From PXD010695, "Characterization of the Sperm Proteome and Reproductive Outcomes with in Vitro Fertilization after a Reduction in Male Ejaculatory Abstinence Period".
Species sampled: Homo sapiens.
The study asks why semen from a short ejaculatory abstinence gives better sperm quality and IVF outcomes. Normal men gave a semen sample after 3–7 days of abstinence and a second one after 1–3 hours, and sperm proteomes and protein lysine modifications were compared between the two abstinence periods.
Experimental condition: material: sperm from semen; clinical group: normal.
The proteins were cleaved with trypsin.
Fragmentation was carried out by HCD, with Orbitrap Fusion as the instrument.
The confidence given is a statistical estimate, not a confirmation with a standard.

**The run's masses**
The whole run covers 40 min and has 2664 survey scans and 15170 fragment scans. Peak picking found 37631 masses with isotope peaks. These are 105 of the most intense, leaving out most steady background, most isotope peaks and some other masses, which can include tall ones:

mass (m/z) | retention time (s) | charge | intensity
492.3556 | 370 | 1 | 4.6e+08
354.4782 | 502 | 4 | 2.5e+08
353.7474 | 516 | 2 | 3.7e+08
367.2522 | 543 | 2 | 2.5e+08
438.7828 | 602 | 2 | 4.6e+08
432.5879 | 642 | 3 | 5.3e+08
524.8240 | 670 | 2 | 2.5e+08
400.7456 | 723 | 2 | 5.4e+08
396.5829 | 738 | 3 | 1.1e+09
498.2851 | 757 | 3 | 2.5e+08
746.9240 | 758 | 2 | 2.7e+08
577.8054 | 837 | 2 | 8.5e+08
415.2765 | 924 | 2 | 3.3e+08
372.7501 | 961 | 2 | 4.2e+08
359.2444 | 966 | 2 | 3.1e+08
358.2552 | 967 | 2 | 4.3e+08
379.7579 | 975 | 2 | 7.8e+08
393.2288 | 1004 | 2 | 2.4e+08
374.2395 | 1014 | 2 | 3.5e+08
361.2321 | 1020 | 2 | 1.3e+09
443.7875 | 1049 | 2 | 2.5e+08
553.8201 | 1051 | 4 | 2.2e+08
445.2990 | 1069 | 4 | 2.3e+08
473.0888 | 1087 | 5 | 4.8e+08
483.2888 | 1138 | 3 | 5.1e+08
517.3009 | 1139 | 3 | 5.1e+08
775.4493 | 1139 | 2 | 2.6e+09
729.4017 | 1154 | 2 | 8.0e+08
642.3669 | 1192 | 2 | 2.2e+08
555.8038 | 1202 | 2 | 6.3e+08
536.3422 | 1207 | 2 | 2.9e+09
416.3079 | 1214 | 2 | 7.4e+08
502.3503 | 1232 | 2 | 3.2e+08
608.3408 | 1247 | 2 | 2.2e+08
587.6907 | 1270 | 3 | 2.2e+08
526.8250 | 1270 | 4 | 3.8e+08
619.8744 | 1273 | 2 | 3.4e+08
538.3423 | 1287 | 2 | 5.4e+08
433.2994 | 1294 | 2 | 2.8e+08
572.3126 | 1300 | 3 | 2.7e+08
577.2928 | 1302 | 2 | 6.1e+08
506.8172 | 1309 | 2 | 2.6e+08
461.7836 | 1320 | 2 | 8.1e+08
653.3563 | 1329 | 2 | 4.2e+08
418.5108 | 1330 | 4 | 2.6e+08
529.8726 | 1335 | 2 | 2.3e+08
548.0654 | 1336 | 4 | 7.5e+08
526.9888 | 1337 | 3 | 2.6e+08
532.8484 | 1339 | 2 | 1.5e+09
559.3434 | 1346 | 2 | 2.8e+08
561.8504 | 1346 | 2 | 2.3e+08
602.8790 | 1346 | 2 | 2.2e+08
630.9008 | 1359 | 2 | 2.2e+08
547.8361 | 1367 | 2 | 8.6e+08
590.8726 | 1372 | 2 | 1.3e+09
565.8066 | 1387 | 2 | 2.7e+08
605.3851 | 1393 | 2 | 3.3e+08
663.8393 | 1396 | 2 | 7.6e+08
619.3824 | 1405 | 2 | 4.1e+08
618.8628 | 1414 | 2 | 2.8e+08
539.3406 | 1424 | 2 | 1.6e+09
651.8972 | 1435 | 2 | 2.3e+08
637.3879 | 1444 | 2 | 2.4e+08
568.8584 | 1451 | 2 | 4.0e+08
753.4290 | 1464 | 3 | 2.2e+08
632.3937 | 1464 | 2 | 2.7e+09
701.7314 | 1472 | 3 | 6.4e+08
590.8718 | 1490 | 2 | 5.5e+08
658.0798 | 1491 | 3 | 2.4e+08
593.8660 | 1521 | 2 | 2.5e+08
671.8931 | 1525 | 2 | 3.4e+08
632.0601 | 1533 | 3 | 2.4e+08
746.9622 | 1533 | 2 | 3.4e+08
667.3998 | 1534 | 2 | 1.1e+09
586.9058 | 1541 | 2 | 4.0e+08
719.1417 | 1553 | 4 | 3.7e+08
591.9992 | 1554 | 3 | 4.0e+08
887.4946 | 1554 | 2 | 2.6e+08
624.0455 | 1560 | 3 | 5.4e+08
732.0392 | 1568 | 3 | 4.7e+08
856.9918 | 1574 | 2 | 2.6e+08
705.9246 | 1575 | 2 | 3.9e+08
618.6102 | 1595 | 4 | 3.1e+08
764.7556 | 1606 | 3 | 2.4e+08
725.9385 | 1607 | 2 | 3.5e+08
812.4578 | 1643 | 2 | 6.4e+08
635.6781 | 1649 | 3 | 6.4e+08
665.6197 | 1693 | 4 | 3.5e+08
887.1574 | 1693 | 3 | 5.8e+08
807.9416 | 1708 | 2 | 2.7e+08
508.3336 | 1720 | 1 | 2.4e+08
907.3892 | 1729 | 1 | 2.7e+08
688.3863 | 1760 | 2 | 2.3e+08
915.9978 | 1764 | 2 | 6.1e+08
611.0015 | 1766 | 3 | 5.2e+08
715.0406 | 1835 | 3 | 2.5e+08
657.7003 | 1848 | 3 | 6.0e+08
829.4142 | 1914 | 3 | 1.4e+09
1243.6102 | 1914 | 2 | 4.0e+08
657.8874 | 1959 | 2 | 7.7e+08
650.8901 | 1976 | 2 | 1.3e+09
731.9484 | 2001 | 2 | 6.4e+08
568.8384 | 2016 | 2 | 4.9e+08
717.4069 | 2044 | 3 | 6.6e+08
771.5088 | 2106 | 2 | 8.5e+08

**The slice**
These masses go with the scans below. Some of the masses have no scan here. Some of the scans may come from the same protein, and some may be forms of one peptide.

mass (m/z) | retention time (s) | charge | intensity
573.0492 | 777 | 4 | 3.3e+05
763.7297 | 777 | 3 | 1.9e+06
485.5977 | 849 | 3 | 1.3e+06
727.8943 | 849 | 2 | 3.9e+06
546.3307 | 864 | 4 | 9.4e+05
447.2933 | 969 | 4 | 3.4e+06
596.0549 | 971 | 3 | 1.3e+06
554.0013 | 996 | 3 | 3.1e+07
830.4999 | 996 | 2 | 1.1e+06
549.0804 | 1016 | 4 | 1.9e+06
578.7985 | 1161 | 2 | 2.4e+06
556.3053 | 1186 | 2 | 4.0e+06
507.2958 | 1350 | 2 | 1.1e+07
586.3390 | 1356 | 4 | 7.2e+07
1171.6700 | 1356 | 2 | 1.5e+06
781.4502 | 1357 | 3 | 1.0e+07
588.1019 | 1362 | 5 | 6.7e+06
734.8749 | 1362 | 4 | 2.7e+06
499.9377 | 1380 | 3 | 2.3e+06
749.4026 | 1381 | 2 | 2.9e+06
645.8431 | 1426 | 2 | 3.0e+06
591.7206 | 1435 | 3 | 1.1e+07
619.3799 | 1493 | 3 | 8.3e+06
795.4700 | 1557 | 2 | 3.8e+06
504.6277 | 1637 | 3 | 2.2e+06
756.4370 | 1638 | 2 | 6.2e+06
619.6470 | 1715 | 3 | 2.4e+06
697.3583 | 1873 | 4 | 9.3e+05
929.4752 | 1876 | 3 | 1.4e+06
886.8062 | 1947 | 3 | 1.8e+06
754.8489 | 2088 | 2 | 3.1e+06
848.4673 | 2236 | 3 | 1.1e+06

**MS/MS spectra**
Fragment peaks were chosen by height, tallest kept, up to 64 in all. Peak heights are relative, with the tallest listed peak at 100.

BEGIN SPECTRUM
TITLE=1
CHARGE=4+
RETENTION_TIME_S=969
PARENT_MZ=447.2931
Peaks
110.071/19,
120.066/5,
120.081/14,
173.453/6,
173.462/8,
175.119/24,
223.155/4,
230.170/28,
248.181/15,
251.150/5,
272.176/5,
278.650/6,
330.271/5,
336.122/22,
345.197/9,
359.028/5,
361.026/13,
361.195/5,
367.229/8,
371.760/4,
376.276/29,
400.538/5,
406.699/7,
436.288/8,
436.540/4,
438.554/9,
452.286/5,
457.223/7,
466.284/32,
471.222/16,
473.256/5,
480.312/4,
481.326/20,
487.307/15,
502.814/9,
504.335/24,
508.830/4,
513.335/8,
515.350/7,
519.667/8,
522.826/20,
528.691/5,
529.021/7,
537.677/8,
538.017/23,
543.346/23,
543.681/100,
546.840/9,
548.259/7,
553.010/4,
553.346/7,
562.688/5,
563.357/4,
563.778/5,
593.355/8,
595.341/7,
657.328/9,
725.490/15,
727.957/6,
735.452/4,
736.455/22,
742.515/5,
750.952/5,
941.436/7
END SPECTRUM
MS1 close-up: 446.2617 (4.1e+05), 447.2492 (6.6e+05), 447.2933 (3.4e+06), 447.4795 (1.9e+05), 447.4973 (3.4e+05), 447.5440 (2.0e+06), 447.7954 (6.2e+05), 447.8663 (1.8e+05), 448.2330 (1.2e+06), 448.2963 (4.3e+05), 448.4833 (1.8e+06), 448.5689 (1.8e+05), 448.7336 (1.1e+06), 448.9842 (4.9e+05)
Fragment matches: 175.119 y1, 230.170 whole tag, 345.197 b1, 371.760 y4++, 466.284 b4++, 473.256 b2, 481.326 y8+++, 515.350 y2-NH3, 522.826 b5++, 538.017 b8+++, 725.490 y4-NH3, 742.515 y4
Candidate peptides:
1) [+229.1629]-DQTK[+229.1629]IPIK[+229.1629]R	fairly confident, 90%
From: Melanoma-associated antigen D2 (MAGED2, Q9UNF1) (or a close relative)

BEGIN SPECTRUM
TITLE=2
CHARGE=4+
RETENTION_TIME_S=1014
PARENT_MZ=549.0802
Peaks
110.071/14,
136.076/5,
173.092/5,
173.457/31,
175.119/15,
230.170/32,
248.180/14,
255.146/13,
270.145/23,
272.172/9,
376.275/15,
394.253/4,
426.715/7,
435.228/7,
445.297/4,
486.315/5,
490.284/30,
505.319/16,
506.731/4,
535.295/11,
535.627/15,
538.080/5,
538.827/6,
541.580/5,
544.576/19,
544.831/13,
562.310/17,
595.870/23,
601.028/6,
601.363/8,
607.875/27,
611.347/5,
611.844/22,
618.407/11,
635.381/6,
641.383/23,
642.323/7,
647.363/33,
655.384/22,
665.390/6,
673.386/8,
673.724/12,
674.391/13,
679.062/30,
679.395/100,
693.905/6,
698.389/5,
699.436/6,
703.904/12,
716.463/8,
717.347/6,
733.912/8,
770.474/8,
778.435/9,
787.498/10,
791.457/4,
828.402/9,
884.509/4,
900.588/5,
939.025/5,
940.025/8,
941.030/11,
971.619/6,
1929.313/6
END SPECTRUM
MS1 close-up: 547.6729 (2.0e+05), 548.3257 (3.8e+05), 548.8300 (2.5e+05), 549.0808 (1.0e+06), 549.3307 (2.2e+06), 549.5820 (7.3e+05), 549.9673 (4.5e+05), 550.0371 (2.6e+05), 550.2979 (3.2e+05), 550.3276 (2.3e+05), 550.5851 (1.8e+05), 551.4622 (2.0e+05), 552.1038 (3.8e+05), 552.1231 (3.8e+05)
Fragment matches: 136.076 imm(Y), 175.119 y1, 230.170 whole tag, 255.146 y2-NH3, 272.172 y2, 394.253 y5++, 486.315 y7++, 490.284 b4++, 544.576 precursor-H2O++++, 544.831 precursor-H2O++++ M+1, 562.310 b6++, 601.028 y13+++, 601.363 y13+++ M+1, 607.875 y10++, 611.844 b7++, 641.383 b12+++, 647.363 b8++, 665.390 y11++, 699.436 y4-NH3, 703.904 b9++, 716.463 y4, 770.474 y5-NH3, 787.498 y5, 900.588 y6, 971.619 y7
Candidate peptides:
1) [+229.1629]-YNK[+229.1629]DGSVAIASK[+229.1629]PR	confident, 99%
From: Succinyl-CoA:3-ketoacid coenzyme A transferase 1, mitochondrial (OXCT1, P55809)

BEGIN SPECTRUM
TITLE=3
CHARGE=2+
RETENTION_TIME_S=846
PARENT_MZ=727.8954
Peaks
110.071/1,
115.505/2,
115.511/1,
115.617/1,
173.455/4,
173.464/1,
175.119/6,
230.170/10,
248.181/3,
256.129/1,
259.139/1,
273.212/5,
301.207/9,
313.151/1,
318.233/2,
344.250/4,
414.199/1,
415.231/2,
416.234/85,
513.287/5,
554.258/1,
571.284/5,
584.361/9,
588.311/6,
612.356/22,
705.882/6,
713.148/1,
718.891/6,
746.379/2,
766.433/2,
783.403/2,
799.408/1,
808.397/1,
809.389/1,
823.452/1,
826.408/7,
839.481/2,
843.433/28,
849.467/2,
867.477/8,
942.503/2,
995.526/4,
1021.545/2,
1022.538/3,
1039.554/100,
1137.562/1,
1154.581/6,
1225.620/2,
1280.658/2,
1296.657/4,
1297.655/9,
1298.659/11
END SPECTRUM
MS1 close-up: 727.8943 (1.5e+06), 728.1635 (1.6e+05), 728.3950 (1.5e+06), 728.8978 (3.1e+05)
Fragment matches: 175.119 y1, 230.170 whole tag, 256.129 internal-PGT, 259.139 y2-NH3, 273.212 a1, 301.207 b1, 313.151 internal-PSQ, 414.199 internal-TPSQ, 416.234 b2, 513.287 b3, 571.284 y5-NH3, 584.361 a4, 588.311 y5, 612.356 b4, 718.891 precursor-H2O++, 746.379 y7, 766.433 b6, 826.408 y8-NH3, 839.481 a7, 843.433 y8, 849.467 b7-H2O, 867.477 b7, 942.503 y9, 1021.545 y10-H2O, 1039.554 y10, 1137.562 y11-NH3, 1154.581 y11, 1280.658 b11
Candidate peptides:
1) [+229.1629]-ADPVPGTPSQTR	confident, 99%
From: Proline-rich protein 30 (PRR30, Q53SZ7)

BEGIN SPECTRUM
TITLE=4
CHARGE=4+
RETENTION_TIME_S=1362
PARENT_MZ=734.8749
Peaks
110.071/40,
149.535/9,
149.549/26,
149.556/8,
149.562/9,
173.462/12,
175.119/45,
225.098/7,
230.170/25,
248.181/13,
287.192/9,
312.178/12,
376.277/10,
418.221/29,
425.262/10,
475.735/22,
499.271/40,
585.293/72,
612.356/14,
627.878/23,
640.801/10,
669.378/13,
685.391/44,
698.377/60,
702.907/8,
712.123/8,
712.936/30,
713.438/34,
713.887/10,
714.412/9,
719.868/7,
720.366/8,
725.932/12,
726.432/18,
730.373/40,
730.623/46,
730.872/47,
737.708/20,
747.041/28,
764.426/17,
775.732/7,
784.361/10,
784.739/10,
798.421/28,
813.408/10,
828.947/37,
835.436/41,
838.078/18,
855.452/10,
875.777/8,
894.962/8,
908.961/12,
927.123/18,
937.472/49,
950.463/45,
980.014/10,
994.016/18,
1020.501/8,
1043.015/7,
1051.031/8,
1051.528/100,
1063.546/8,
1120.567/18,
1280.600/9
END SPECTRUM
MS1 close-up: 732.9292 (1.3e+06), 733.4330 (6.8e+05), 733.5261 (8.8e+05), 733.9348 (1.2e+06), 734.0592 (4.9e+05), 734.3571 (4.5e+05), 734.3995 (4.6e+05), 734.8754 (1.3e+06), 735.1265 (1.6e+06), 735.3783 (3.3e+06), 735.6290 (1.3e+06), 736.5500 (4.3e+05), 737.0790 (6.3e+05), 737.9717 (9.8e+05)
Fragment matches: 110.071 imm(H), 175.119 y1, 230.170 whole tag, 287.192 b1, 312.178 y2, 418.221 y6++, 425.262 y3, 475.735 y7++, 499.271 b3, 585.293 y4, 612.356 b4, 627.878 b8++, 640.801 y10++, 669.378 b5, 685.391 b9++, 698.377 y5, 730.373 precursor-H2O++++, 730.623 precursor-NH3++++, 730.872 precursor-NH3++++ M+1, 747.041 b17+++, 764.426 b11++, 784.361 y13++, 784.739 b18+++, 798.421 b6, 813.408 y19+++, 828.947 b12++, 835.436 y6, 838.078 b19+++, 875.777 b20+++, 908.961 b13++, 937.472 b14++, 950.463 y7, 994.016 b15++, 1020.501 y15++, 1043.015 b16-NH3++, 1051.528 b16++, 1063.546 y8, 1120.567 y9, 1280.600 y10
Candidate peptides:
1) [+229.1629]-GPDIGEVK[+229.1629]DGTEC[+57.0215]GIDHIC[+57.0215]IHR	confident, 99%
From: Disintegrin and metalloproteinase domain-containing protein 29 (ADAM29, Q9UKF5)

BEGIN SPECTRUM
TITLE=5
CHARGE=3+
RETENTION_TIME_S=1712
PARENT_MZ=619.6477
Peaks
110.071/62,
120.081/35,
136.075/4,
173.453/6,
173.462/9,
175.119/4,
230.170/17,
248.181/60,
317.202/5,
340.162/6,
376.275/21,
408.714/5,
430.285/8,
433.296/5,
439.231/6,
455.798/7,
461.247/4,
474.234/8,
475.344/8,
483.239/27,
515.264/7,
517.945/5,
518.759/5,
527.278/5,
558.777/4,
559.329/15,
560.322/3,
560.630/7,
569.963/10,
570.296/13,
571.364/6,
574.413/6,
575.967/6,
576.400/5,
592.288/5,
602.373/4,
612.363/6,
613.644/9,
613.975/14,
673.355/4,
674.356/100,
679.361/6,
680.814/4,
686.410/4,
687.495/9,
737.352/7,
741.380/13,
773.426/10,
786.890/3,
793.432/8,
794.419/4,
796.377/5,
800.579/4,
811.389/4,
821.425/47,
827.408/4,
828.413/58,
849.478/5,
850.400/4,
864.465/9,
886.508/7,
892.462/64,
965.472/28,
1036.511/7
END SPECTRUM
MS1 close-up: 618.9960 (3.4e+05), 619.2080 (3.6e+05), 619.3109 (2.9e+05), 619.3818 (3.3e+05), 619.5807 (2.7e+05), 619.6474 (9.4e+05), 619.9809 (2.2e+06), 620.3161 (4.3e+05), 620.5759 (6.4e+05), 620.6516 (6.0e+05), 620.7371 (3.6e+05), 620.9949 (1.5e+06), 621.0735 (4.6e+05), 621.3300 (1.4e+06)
Fragment matches: nothing assigned
Candidate peptides: no peptide assigned

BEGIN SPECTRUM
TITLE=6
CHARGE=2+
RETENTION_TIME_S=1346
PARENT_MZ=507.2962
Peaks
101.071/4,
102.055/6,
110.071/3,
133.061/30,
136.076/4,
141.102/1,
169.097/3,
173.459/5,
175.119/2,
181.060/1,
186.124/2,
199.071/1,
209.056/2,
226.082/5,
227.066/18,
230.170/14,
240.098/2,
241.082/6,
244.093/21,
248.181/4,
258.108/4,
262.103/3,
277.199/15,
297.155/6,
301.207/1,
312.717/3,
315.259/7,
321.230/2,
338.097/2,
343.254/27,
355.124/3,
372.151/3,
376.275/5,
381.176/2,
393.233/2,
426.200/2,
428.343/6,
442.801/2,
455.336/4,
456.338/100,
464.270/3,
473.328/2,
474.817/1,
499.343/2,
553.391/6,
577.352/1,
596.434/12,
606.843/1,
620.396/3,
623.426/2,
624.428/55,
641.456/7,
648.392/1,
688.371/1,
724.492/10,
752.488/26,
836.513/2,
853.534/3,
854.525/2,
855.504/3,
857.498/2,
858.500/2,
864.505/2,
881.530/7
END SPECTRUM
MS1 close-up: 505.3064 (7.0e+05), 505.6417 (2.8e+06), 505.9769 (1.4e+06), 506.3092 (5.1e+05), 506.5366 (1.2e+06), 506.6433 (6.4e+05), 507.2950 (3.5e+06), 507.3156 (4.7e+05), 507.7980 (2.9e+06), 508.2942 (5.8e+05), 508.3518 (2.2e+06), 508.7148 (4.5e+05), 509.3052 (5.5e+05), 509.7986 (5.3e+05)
Fragment matches: 101.071 imm(Q), 102.055 imm(E), 133.061 y1, 141.102 internal-PA-CO, 169.097 internal-PA, 230.170 whole tag, 240.098 internal-QE-H2O, 244.093 y2-H2O, 258.108 internal-QE, 262.103 y2, 297.155 internal-PAQ, 315.259 a1, 343.254 b1, 372.151 y3-H2O, 426.200 internal-PAQE, 428.343 a2, 456.338 b2, 553.391 b3, 596.434 a4, 624.428 b4, 724.492 a5, 752.488 b5, 853.534 a6, 864.505 b6-NH3, 881.530 b6
Candidate peptides:
1) [+229.1629]-LLPAQEN	confident, 99%
From: Mitochondrial enolase superfamily member 1 (ENOSF1, Q7L5Y1)

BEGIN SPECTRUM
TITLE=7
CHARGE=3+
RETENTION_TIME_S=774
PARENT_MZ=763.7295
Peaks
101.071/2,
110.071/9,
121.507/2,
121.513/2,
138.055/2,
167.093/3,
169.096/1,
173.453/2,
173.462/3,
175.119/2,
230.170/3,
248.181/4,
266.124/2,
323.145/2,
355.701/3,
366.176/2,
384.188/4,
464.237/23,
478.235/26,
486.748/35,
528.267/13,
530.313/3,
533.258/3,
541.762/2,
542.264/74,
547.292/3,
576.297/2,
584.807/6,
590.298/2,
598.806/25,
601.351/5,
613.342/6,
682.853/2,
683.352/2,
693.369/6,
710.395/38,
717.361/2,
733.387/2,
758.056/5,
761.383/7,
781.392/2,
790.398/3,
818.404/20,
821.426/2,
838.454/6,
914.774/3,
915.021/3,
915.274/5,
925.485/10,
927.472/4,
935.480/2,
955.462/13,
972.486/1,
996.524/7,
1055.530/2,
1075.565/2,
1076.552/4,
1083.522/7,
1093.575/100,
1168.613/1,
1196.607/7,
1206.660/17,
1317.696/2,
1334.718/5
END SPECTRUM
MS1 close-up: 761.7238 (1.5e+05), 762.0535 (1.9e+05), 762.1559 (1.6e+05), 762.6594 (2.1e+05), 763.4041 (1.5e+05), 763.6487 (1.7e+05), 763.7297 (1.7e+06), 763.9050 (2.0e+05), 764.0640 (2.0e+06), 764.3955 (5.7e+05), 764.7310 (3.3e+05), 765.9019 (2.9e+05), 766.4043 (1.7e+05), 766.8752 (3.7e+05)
Fragment matches: 101.071 imm(Q), 110.071 imm(H), 169.096 internal-PA, 175.119 y1, 230.170 whole tag, 266.124 internal-HQ, 323.145 internal-GHQ, 355.701 y7++, 384.188 internal-PASQ, 478.235 b7++, 530.313 b3, 533.258 b8-H2O++, 542.264 b8++, 547.292 y11++, 590.298 b9-NH3++, 598.806 b9++, 601.351 b4, 613.342 y6, 682.853 b11++, 683.352 b11++ M+1, 693.369 y7-NH3, 710.395 y7, 717.361 b12-H2O++, 733.387 a5, 758.056 precursor-NH3+++, 761.383 b5, 781.392 b13-H2O++, 790.398 b13++, 818.404 b6, 821.426 y8-NH3, 838.454 y8, 925.485 y9, 927.472 a7, 955.462 b7, 996.524 y10, 1055.530 a8, 1075.565 y11-H2O, 1076.552 y11-NH3, 1083.522 b8, 1093.575 y11, 1168.613 a9, 1196.607 b9, 1206.660 y12, 1317.696 y13-NH3, 1334.718 y13
Candidate peptides:
1) [+229.1629]-ATQAC[+57.0215]GHQLPASQPPAAQAR	confident, 99%
From: Proline-rich protein 30 (PRR30, Q53SZ7)

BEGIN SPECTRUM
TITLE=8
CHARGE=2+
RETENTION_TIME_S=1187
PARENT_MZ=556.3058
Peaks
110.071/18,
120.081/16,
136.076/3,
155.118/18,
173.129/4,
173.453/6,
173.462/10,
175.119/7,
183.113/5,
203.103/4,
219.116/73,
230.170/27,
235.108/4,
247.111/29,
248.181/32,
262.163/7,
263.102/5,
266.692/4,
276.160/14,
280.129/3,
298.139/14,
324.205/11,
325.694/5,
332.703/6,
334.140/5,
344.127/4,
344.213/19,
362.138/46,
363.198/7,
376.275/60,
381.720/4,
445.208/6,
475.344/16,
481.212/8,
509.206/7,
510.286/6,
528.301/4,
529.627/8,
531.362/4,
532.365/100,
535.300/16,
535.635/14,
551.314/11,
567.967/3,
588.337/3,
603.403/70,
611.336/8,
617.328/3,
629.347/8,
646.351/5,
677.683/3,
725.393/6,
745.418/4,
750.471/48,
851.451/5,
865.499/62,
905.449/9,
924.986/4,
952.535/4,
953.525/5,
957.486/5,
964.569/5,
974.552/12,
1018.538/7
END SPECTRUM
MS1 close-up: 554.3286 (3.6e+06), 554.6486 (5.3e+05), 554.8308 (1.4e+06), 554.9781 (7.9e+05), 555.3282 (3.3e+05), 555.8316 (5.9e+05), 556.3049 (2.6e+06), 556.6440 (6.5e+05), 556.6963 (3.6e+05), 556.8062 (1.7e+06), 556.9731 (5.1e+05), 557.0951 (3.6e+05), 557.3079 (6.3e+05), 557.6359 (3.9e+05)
Fragment matches: 120.081 imm(F), 183.113 b2-CH4SO, 219.116 a2, 230.170 whole tag, 235.108 internal-DF-CO, 247.111 b2, 263.102 internal-DF, 298.139 b3-CH4SO, 334.140 a3, 344.127 b3-H2O, 362.138 b3, 376.275 y1, 445.208 b4-CH4SO, 475.344 y2, 481.212 a4, 509.206 b4, 532.365 y3, 603.403 y4, 750.471 y5, 865.499 y6, 964.569 y7
Candidate peptides:
1) M[+15.9949]VDFAGVK[+229.1629]	confident, 99%
From: Catechol O-methyltransferase (COMT, P21964)

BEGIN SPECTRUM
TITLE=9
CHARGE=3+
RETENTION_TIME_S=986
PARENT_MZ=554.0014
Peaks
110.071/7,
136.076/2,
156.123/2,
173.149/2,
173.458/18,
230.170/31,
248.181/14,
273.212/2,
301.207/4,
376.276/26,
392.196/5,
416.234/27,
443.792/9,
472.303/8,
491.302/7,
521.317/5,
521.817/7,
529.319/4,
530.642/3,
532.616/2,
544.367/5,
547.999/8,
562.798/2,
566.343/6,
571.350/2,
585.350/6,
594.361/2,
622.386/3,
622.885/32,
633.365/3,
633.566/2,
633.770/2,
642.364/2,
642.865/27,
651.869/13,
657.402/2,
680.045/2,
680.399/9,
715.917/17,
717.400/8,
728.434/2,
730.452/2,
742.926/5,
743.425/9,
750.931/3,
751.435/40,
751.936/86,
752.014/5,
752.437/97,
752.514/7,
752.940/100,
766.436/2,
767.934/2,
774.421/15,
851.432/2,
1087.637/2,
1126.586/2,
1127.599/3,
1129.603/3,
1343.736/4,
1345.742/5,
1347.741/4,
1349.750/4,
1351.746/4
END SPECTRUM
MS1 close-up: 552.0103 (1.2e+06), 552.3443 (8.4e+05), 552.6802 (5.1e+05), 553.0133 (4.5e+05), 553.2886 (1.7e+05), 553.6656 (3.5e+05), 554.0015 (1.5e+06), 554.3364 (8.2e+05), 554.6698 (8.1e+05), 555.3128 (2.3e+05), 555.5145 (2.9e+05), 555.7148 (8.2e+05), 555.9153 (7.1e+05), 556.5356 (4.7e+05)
Fragment matches: 230.170 whole tag, 273.212 a1, 301.207 b1, 376.276 y1, 416.234 b2, 443.792 b4++, 472.303 b5++, 491.302 y2, 529.319 b3, 547.999 precursor-H2O+++, 566.343 y6++, 585.350 b7++, 622.885 y7++, 642.865 b8++, 680.399 y8++, 717.400 y4, 774.421 y5
Candidate peptides:
1) [+229.1629]-ADIK[+229.1629]GPEDK[+229.1629]	confident, 99%
From: ATP synthase F(1) complex subunit gamma, mitochondrial (ATP5F1C, P36542)

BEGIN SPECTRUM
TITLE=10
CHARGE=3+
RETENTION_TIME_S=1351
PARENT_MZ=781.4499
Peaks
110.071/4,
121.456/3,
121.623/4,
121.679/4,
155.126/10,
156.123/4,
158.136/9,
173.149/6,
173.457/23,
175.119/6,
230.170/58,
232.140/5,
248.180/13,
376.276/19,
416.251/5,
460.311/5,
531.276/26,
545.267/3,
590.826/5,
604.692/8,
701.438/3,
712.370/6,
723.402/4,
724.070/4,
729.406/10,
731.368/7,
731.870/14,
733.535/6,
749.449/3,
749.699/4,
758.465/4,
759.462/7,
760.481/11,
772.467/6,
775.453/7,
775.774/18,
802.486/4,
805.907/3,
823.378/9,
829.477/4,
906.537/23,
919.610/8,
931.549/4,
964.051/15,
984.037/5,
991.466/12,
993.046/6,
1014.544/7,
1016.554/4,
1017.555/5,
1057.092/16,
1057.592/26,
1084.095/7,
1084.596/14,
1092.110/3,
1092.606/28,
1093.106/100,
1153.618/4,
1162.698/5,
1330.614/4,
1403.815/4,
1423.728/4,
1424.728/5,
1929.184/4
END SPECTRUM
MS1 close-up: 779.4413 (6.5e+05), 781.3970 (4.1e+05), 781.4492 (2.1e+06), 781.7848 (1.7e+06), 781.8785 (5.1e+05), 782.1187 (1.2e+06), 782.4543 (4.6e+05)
Fragment matches: 230.170 whole tag, 376.276 y1, 416.251 b1, 460.311 y3++, 531.276 b2, 590.826 b5++, 604.692 y8+++, 712.370 b7++, 733.535 y2, 760.481 y6++, 775.453 precursor-H2O+++, 775.774 precursor-NH3+++, 823.378 b4, 906.537 y8++, 919.610 y3, 964.051 y9++, 984.037 b9++, 1162.698 y5, 1423.728 b7, 1424.728 b7 M+1
Candidate peptides:
1) [+229.1629]-WDYEK[+229.1629]NEWK[+229.1629]K[+229.1629]	confident, 99%
From: Cytochrome c oxidase subunit 4 isoform 1, mitochondrial (COX4I1, P13073)

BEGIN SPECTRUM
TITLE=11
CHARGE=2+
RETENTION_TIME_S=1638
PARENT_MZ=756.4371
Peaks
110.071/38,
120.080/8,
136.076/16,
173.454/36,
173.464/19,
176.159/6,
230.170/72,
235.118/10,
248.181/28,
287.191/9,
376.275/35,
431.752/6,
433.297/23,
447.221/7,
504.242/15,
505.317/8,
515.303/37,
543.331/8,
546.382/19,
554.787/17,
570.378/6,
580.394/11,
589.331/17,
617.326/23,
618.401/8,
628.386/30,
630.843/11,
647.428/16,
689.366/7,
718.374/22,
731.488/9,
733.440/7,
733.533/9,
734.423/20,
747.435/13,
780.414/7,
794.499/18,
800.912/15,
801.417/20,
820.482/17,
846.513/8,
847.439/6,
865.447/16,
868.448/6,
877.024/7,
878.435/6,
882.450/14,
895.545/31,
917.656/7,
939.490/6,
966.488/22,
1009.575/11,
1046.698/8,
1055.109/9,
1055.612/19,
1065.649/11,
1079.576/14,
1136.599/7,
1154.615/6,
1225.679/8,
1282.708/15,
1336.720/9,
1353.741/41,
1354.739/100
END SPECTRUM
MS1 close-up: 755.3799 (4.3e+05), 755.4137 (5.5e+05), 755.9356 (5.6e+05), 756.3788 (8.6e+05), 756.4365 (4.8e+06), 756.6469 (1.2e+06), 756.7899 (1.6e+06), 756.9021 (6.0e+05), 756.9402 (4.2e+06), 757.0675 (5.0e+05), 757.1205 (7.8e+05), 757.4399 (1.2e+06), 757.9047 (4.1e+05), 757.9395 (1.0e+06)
Fragment matches: 120.080 imm(F), 230.170 whole tag, 287.191 b1, 376.275 y1, 433.297 y2, 447.221 b2, 504.242 b3, 546.382 y3, 589.331 a4, 617.326 b4, 647.428 y4, 718.374 b5, 747.435 precursor-H2O++, 794.499 y5, 847.439 b6-H2O, 865.447 b6, 895.545 y6, 966.488 b7, 1065.649 y8, 1079.576 b8, 1136.599 b9, 1225.679 y9
Candidate peptides:
1) [+229.1629]-GC[+57.0215]GITFTLGK[+229.1629]	confident, 99%
From: Mitochondrial enolase superfamily member 1 (ENOSF1, Q7L5Y1)

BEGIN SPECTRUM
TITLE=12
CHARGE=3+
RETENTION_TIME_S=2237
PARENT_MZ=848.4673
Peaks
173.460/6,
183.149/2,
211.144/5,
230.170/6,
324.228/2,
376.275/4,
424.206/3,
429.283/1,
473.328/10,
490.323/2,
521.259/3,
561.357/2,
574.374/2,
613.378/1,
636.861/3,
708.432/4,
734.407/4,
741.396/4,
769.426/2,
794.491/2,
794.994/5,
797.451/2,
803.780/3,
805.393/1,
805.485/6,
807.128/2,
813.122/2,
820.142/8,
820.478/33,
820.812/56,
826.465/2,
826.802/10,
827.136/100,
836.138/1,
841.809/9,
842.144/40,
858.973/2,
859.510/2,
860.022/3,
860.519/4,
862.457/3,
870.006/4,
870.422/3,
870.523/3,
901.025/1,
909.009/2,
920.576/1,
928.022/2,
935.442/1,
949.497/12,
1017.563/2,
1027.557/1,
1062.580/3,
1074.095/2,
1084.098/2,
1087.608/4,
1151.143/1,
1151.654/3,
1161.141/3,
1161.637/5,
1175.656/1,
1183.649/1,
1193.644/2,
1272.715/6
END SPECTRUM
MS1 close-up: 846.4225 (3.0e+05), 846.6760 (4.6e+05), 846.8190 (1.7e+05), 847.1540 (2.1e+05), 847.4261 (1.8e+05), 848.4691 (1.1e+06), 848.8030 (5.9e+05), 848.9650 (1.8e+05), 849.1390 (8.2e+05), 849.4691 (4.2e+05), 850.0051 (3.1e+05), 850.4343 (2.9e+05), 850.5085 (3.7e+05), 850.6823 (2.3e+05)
Fragment matches: 230.170 whole tag, 376.275 y1, 490.323 y2, 561.357 y3, 708.432 y4, 741.396 b5-CH4SO, 805.393 b5, 805.485 y12++, 827.136 precursor-CH4SO+++, 870.006 y13++, 920.576 y6, 1027.557 b16++, 1084.098 y17++
Candidate peptides:
1) [+229.1629]-M[+15.9949]LAEDELRDAVLLVFANK[+229.1629] + a sodium ion in place of a proton (+21.982 Da) (site open)	tentative, 40%
From: ADP-ribosylation factor 1 (ARF1, P84077) (or a close relative), if the peptide is right

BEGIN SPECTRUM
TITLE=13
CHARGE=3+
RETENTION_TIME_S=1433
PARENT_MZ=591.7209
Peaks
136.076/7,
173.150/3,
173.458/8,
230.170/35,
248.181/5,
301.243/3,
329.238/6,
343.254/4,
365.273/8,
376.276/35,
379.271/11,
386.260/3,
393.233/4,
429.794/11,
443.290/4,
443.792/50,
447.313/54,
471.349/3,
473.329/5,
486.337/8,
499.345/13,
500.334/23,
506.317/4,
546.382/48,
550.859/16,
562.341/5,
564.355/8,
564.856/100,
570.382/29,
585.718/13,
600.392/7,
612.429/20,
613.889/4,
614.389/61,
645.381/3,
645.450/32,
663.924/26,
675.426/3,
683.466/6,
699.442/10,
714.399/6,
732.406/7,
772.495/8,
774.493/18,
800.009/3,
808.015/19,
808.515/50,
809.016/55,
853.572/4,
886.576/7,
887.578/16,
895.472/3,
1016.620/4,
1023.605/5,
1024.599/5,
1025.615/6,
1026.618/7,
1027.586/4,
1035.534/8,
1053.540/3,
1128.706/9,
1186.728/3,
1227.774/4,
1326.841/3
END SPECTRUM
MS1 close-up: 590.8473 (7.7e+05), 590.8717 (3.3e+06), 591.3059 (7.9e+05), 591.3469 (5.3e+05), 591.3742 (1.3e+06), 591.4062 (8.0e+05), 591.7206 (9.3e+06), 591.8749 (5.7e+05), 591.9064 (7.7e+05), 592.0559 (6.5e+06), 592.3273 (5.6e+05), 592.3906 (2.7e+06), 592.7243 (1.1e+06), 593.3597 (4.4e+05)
Fragment matches: 230.170 whole tag, 376.276 y1, 379.271 b3++, 443.792 b4++, 447.313 y2, 500.334 b5++, 546.382 y3, 564.856 b6++, 585.718 precursor-H2O+++, 614.389 b7++, 645.450 y4, 663.924 b8++, 699.442 b9++, 774.493 y5, 886.576 b4, 887.578 y6, 1016.620 y7, 1128.706 b6, 1186.728 y9, 1227.774 b7, 1326.841 b8
Candidate peptides:
1) [+229.1629]-K[+229.1629]GLELEVVAK[+229.1629]	confident, 99%
From: Probable C-mannosyltransferase DPY19L2 (DPY19L2, Q6NUT2)

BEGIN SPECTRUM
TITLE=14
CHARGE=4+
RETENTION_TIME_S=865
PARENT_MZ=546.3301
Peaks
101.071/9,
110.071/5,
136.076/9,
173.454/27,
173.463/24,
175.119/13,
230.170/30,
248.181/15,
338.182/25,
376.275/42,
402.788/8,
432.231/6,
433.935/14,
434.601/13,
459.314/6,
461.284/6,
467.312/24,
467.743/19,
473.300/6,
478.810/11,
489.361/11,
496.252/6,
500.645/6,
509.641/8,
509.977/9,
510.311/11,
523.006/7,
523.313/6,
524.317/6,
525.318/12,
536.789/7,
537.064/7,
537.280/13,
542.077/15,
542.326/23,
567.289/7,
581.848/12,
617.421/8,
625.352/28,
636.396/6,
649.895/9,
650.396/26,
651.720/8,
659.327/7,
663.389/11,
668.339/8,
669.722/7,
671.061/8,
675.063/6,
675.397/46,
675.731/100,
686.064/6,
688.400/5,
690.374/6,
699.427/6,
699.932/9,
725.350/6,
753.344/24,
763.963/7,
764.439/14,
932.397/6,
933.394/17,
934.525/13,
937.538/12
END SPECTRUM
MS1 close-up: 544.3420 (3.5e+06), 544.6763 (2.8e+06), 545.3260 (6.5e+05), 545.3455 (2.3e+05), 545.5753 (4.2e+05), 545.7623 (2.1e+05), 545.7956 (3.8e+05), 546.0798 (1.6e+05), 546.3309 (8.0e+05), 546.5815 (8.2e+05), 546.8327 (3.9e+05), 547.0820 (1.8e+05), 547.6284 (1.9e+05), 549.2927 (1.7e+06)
Fragment matches: 136.076 imm(Y), 230.170 whole tag, 376.275 y1, 402.788 y3++, 461.284 b4++, 467.312 y4++, 542.077 precursor-NH3++++, 542.326 precursor-NH3++++ M+1, 581.848 y6++, 625.352 b7++, 688.400 y8++
Candidate peptides:
1) [+229.1629]-K[+229.1629]GYNVNDEK[+229.1629]AK[+229.1629]	confident, 99%
From: Brain acid soluble protein 1 (BASP1, P80723)

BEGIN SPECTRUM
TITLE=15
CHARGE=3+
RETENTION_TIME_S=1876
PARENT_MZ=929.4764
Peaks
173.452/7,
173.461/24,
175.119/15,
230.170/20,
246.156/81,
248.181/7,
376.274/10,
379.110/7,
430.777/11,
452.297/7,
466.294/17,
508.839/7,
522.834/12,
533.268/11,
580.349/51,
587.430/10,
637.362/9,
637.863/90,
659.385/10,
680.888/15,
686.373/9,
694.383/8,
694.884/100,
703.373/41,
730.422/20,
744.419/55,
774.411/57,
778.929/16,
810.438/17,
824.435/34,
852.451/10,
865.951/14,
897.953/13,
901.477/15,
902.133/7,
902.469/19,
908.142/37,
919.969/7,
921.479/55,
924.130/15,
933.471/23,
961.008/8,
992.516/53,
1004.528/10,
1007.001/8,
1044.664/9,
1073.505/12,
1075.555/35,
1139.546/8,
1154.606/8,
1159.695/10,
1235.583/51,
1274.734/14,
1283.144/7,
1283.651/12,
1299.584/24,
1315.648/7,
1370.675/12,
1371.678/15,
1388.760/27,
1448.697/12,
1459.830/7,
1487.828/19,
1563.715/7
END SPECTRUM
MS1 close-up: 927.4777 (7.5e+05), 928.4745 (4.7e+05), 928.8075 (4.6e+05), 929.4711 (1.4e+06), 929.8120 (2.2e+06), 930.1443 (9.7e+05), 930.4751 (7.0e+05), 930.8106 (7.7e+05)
Fragment matches: 175.119 y1, 230.170 whole tag, 246.156 y2, 379.110 internal-C[+57.0215]M[+15.9949]A, 430.777 b3++, 466.294 b4++, 522.834 b5++, 533.268 y5, 580.349 b6++, 587.430 b1, 637.863 b7++, 686.373 b8-NH3++, 694.884 b8++, 703.373 y7, 744.419 b9++, 774.411 y8, 824.435 b10++, 897.953 b11++, 908.142 precursor-CH4SO+++, 921.479 y9, 933.471 b12++, 992.516 y10, 1007.001 b13++, 1044.664 b5, 1075.555 y11-CH4SO, 1139.546 y11, 1159.695 b6, 1235.583 y12-CH4SO, 1299.584 y12, 1388.760 b8, 1448.697 y14-CH4SO, 1459.830 a9, 1487.828 b9, 1563.715 y15-CH4SO
Candidate peptides:
1) [+229.1629]-K[+229.1629]IC[+57.0215]ALDDNVC[+57.0215]M[+15.9949]AFAGLTADAR	confident, 99%
From: Proteasome subunit alpha type-7 (PSMA7, O14818)

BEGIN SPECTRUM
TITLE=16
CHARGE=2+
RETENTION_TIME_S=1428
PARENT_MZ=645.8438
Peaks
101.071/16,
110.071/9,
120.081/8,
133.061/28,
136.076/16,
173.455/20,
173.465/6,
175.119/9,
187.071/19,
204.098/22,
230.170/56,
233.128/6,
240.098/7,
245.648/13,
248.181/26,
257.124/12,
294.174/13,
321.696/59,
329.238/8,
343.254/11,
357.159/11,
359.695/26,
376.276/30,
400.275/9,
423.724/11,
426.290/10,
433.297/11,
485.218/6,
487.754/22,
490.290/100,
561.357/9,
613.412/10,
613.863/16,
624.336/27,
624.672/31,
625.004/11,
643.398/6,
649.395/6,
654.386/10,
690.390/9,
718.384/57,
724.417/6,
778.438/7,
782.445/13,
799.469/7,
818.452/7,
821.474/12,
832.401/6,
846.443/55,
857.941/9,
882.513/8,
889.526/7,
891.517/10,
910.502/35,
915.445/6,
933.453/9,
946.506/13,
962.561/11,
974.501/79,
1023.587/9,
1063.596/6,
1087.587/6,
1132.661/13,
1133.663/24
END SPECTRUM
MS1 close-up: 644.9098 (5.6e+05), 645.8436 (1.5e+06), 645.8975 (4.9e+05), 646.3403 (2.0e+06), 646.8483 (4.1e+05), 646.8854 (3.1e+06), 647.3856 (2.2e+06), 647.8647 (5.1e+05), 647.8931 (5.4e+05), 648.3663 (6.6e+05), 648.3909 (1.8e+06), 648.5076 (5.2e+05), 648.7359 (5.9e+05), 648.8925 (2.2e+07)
Fragment matches: 101.071 imm(Q), 133.061 y1, 187.071 y2-NH3, 204.098 y2, 230.170 whole tag, 343.254 b1, 357.159 internal-PMQ, 426.290 b2-CH4SO, 485.218 internal-PMQQ, 490.290 b2, 654.386 b4-CH4SO, 690.390 a4, 718.384 b4, 782.445 b5-CH4SO, 818.452 a5, 846.443 b5, 910.502 b6-CH4SO, 946.506 a6, 974.501 b6, 1023.587 b7-CH4SO, 1087.587 b7
Candidate peptides:
1) [+229.1629]-LM[+15.9949]PMQQIAN	confident, 99%
From: Succinyl-CoA:3-ketoacid coenzyme A transferase 1, mitochondrial (OXCT1, P55809)
Probably mixed in: [+229.1629]-VALEC[+57.0215]IK[+229.1629], charge 2, m/z 645.90; its peaks: 376.276 y1, 400.275 b2, 649.395 y3, 778.438 y4, 891.517 y5, 962.561 y6

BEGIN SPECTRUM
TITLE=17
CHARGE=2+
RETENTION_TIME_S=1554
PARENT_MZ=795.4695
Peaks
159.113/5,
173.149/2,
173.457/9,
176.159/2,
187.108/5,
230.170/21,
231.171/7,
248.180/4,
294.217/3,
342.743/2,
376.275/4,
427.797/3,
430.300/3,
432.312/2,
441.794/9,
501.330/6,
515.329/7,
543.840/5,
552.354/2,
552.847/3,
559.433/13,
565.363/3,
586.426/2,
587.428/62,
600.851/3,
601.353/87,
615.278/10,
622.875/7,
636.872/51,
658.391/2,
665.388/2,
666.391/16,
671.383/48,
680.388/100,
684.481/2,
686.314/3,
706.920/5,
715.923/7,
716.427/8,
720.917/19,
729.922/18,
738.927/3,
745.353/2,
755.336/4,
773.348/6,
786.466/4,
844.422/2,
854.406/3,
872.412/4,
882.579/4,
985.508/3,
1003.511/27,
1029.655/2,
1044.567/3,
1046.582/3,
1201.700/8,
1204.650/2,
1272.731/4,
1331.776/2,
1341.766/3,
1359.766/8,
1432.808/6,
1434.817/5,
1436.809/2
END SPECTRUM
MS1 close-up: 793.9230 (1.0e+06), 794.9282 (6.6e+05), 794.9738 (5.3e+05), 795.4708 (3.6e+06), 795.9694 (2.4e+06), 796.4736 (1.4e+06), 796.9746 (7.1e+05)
Fragment matches: 159.113 internal-SV-CO, 187.108 internal-SV, 230.170 whole tag, 231.171 y2, 515.329 b5++, 543.840 b6++, 559.433 a1, 587.428 b1, 601.353 b7++, 615.278 internal-PPTFGD, 636.872 b8++, 671.383 b9-H2O++, 680.388 b9++, 684.481 b2, 720.917 b10-H2O++, 729.922 b10++, 786.466 precursor-H2O++, 882.579 b4, 985.508 y10-H2O, 1003.511 y10, 1029.655 b5, 1201.700 b7, 1272.731 b8, 1331.776 a9, 1341.766 b9-H2O, 1359.766 b9
Candidate peptides:
1) [+229.1629]-K[+229.1629]PPTFGDASVI	confident, 99%
From: ATP synthase F(1) complex subunit gamma, mitochondrial (ATP5F1C, P36542)

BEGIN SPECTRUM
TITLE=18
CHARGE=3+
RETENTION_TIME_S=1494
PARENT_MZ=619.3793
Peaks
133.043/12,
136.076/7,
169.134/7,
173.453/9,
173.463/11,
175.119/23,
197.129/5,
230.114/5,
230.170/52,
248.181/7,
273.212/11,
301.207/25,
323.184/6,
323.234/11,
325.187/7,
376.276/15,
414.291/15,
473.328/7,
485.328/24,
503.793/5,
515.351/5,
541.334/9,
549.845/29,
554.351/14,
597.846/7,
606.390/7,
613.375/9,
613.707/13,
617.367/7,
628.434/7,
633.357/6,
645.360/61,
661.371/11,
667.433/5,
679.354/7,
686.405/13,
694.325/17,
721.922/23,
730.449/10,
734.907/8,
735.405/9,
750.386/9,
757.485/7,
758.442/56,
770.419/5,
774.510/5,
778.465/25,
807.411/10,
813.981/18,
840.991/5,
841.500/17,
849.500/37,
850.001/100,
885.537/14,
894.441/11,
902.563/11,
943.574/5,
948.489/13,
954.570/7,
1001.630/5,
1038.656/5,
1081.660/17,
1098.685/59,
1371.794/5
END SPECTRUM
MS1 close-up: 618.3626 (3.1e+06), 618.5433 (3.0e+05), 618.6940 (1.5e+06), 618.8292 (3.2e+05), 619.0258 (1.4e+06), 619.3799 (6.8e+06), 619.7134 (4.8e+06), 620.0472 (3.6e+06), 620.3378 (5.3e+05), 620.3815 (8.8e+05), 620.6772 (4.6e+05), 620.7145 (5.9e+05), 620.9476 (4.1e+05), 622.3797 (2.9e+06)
Fragment matches: 133.043 imm(C(cam)), 169.134 internal-PV-CO, 175.119 y1, 197.129 internal-PV, 230.170 whole tag, 273.212 a1, 301.207 b1, 323.234 y3++, 325.187 internal-PVQ, 414.291 b2, 485.328 b3, 515.351 y2-NH3, 541.334 y7-NH3++, 549.845 y7++, 606.390 y8++, 613.375 precursor-H2O+++, 613.707 precursor-NH3+++, 617.367 a4, 628.434 y3-NH3, 645.360 b4, 686.405 y9++, 721.922 y10++, 730.449 a5, 757.485 y4-NH3, 758.442 b5, 774.510 y4, 778.465 y11++, 841.500 b11++, 885.537 y5-NH3, 902.563 y5, 954.570 b7, 1001.630 y6, 1081.660 y7-NH3, 1098.685 y7, 1371.794 y9
Candidate peptides:
1) [+229.1629]-ALAC[+57.0215]IPVQELK[+229.1629]R	confident, 99%
From: Peptide-N(4)-(N-acetyl-beta-glucosaminyl)asparagine amidase (NGLY1, Q96IV0)

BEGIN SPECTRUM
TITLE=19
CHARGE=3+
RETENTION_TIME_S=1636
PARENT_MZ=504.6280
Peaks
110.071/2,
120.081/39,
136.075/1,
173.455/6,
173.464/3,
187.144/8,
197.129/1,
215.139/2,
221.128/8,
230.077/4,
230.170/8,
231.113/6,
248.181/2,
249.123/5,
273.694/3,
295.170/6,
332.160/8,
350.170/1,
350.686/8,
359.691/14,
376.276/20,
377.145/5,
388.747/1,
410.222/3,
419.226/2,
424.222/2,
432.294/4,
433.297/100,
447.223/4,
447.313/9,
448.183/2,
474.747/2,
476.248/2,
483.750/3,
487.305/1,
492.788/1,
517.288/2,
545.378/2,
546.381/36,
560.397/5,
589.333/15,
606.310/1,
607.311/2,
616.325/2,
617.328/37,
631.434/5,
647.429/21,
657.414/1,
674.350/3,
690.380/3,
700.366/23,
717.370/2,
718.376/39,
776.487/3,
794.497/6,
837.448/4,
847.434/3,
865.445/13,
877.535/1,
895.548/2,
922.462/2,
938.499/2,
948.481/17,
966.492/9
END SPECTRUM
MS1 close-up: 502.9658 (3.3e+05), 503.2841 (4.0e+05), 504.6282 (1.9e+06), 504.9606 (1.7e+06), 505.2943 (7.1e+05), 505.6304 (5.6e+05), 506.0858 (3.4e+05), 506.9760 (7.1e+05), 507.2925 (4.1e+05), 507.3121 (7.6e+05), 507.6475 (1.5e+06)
The same neutral mass as scan 11, at another charge and at about the same time. Recurring here: scan 11's b6, b7, y1, y2, y3, y4, y5 and y6.
Fragment matches: 120.081 imm(F), 187.144 internal-IT-CO, 197.129 internal-IT-H2O, 215.139 internal-IT, 221.128 internal-TF-CO, 230.170 whole tag, 231.113 internal-TF-H2O, 249.123 internal-TF, 273.694 y3++, 332.160 internal-TFT-H2O, 350.170 internal-TFT, 376.276 y1, 388.747 y5-H2O++, 419.226 a2, 433.297 y2, 447.223 b2, 476.248 a3, 546.381 y3, 589.333 a4, 617.328 b4, 647.429 y4, 690.380 a5, 700.366 b5-H2O, 718.376 b5, 776.487 y5-H2O, 794.497 y5, 837.448 a6, 847.434 b6-H2O, 865.445 b6, 877.535 y6-H2O, 895.548 y6, 938.499 a7, 948.481 b7-H2O, 966.492 b7
Candidate peptides:
1) [+229.1629]-GC[+57.0215]GITFTLGK[+229.1629]	confident, 99%
From: Mitochondrial enolase superfamily member 1 (ENOSF1, Q7L5Y1)

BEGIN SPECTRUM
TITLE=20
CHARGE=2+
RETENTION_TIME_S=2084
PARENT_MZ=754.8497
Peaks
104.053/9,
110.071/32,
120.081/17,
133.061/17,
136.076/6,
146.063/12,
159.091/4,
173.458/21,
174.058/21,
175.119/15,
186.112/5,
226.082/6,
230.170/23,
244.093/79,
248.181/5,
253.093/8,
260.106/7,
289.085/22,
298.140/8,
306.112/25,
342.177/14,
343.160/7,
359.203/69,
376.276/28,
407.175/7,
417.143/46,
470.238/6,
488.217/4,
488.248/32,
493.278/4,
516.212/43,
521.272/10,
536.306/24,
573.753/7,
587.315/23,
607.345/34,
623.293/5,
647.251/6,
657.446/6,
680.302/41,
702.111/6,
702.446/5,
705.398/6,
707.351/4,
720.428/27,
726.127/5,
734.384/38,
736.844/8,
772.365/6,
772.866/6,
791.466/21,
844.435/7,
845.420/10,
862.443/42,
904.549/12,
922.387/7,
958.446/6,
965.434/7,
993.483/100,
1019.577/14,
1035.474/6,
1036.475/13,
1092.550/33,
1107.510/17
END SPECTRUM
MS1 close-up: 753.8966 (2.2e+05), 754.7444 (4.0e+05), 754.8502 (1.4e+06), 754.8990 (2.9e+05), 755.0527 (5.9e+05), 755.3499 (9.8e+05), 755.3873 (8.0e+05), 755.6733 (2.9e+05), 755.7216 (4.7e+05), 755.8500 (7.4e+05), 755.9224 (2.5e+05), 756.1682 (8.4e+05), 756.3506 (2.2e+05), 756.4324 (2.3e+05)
Fragment matches: 104.053 imm(M), 120.081 imm(F), 146.063 a1, 174.058 b1, 175.119 y1, 244.093 internal-DQ, 260.106 internal-MQ, 289.085 b2, 342.177 y3-NH3, 343.160 internal-DQV, 359.203 y3, 407.175 internal-MQF, 417.143 b3, 470.238 y4-H2O, 488.217 a4, 488.248 y4, 516.212 b4, 587.315 y5, 647.251 b5, 734.384 y6, 844.435 y7-H2O, 845.420 y7-NH3, 862.443 y7, 922.387 b7, 993.483 y8, 1092.550 y9
Candidate peptides:
1) [+42.0106]-MDQVMQFVEPSR	confident, 99%
From: Protein transport protein Sec61 subunit gamma (SEC61G, P60059)

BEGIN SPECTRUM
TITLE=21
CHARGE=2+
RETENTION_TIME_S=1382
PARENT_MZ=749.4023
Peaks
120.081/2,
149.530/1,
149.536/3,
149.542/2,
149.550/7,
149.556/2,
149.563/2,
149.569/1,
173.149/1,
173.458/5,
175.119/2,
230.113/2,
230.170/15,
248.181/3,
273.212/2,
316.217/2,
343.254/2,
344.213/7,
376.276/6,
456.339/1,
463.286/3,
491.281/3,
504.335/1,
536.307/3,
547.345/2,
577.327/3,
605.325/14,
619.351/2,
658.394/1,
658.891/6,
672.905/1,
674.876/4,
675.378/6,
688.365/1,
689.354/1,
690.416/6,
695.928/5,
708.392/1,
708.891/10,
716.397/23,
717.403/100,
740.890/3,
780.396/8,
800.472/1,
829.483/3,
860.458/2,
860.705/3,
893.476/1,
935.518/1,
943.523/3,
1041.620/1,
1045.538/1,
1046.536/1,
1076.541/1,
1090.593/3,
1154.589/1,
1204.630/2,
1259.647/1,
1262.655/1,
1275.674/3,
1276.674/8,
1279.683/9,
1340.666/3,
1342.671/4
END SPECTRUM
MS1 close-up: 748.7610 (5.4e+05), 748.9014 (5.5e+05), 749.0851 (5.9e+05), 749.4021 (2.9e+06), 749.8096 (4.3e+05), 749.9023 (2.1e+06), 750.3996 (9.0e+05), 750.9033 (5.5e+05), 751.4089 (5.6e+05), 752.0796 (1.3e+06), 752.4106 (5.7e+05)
Fragment matches: 120.081 imm(F), 230.170 whole tag, 316.217 a1, 344.213 b1, 376.276 y1, 463.286 a2, 491.281 b2, 536.307 y2, 577.327 a3, 605.325 b3, 716.397 y4-CH4SO, 717.403 precursor-CH4SO++, 740.890 precursor-NH3++, 780.396 y4, 829.483 y5-CH4SO, 893.476 y5, 943.523 y6-CH4SO, 1090.593 y7-CH4SO, 1154.589 y7
Candidate peptides:
1) [+229.1629]-NFNLPM[+15.9949]C[+57.0215]K[+229.1629]	confident, 99%
From: Succinyl-CoA:3-ketoacid coenzyme A transferase 1, mitochondrial (OXCT1, P55809)

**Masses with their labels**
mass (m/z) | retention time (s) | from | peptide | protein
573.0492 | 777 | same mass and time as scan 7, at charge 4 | [+229.1629]-ATQAC[+57.0215]GHQLPASQPPAAQAR | PRR30
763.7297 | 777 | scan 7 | [+229.1629]-ATQAC[+57.0215]GHQLPASQPPAAQAR | PRR30
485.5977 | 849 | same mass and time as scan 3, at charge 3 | [+229.1629]-ADPVPGTPSQTR | PRR30
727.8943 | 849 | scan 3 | [+229.1629]-ADPVPGTPSQTR | PRR30
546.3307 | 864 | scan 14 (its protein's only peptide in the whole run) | [+229.1629]-K[+229.1629]GYNVNDEK[+229.1629]AK[+229.1629] | BASP1 (rests on one peptide)
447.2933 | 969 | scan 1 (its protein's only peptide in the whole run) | [+229.1629]-DQTK[+229.1629]IPIK[+229.1629]R | MAGED2 (or a close relative) (rests on one peptide)
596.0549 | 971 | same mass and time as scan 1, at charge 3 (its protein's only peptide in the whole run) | [+229.1629]-DQTK[+229.1629]IPIK[+229.1629]R | MAGED2 (or a close relative) (rests on one peptide)
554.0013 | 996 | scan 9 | [+229.1629]-ADIK[+229.1629]GPEDK[+229.1629] | ATP5F1C
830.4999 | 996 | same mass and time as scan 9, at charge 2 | [+229.1629]-ADIK[+229.1629]GPEDK[+229.1629] | ATP5F1C
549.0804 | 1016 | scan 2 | [+229.1629]-YNK[+229.1629]DGSVAIASK[+229.1629]PR | OXCT1
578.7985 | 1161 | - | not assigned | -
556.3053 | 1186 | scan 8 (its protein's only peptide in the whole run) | M[+15.9949]VDFAGVK[+229.1629] | COMT (rests on one peptide)
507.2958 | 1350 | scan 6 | [+229.1629]-LLPAQEN | ENOSF1
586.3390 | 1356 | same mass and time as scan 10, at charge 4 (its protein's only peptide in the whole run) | [+229.1629]-WDYEK[+229.1629]NEWK[+229.1629]K[+229.1629] | COX4I1 (rests on one peptide)
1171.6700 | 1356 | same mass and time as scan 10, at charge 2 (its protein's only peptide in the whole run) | [+229.1629]-WDYEK[+229.1629]NEWK[+229.1629]K[+229.1629] | COX4I1 (rests on one peptide)
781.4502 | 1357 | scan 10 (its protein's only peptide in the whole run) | [+229.1629]-WDYEK[+229.1629]NEWK[+229.1629]K[+229.1629] | COX4I1 (rests on one peptide)
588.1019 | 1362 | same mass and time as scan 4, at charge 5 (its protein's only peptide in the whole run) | [+229.1629]-GPDIGEVK[+229.1629]DGTEC[+57.0215]GIDHIC[+57.0215]IHR | ADAM29 (rests on one peptide)
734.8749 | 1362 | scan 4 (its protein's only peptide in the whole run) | [+229.1629]-GPDIGEVK[+229.1629]DGTEC[+57.0215]GIDHIC[+57.0215]IHR | ADAM29 (rests on one peptide)
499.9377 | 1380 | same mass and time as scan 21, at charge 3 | [+229.1629]-NFNLPM[+15.9949]C[+57.0215]K[+229.1629] | OXCT1
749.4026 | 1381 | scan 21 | [+229.1629]-NFNLPM[+15.9949]C[+57.0215]K[+229.1629] | OXCT1
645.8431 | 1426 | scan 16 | [+229.1629]-LM[+15.9949]PMQQIAN | OXCT1
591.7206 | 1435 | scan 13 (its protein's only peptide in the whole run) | [+229.1629]-K[+229.1629]GLELEVVAK[+229.1629] | DPY19L2 (rests on one peptide)
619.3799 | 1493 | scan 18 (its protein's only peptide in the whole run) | [+229.1629]-ALAC[+57.0215]IPVQELK[+229.1629]R | NGLY1 (rests on one peptide)
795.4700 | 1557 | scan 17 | [+229.1629]-K[+229.1629]PPTFGDASVI | ATP5F1C
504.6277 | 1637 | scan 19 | [+229.1629]-GC[+57.0215]GITFTLGK[+229.1629] | ENOSF1
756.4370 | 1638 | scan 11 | [+229.1629]-GC[+57.0215]GITFTLGK[+229.1629] | ENOSF1
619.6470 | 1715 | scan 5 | not assigned | -
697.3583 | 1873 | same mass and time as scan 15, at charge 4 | [+229.1629]-K[+229.1629]IC[+57.0215]ALDDNVC[+57.0215]M[+15.9949]AFAGLTADAR | PSMA7
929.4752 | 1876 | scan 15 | [+229.1629]-K[+229.1629]IC[+57.0215]ALDDNVC[+57.0215]M[+15.9949]AFAGLTADAR | PSMA7
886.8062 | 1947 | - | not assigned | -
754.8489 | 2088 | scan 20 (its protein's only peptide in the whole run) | [+42.0106]-MDQVMQFVEPSR | SEC61G (rests on one peptide)
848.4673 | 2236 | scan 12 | [+229.1629]-M[+15.9949]LAEDELRDAVLLVFANK[+229.1629] + a sodium ion in place of a proton (+21.982 Da) (site open) (only a guess) | ARF1 (or a close relative), if the peptide is right

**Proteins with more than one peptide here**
- Scans 2, 16 and 21: 3 peptides of Succinyl-CoA:3-ketoacid coenzyme A transferase 1, mitochondrial (OXCT1, P55809). These scans cover residues 174-187, 229-236 and 512-520 of its 520 residues.
- Scans 3 and 7: 2 peptides of Proline-rich protein 30 (PRR30, Q53SZ7). These scans cover residues 327-358 of its 412 residues.
- Scans 6, 11 and 19: 2 peptides of Mitochondrial enolase superfamily member 1 (ENOSF1, Q7L5Y1). These scans cover residues 51-60 and 437-443 of its 443 residues.
- Scans 9 and 17: 2 peptides of ATP synthase F(1) complex subunit gamma, mitochondrial (ATP5F1C, P36542). These scans cover residues 80-88 and 159-169 of its 298 residues.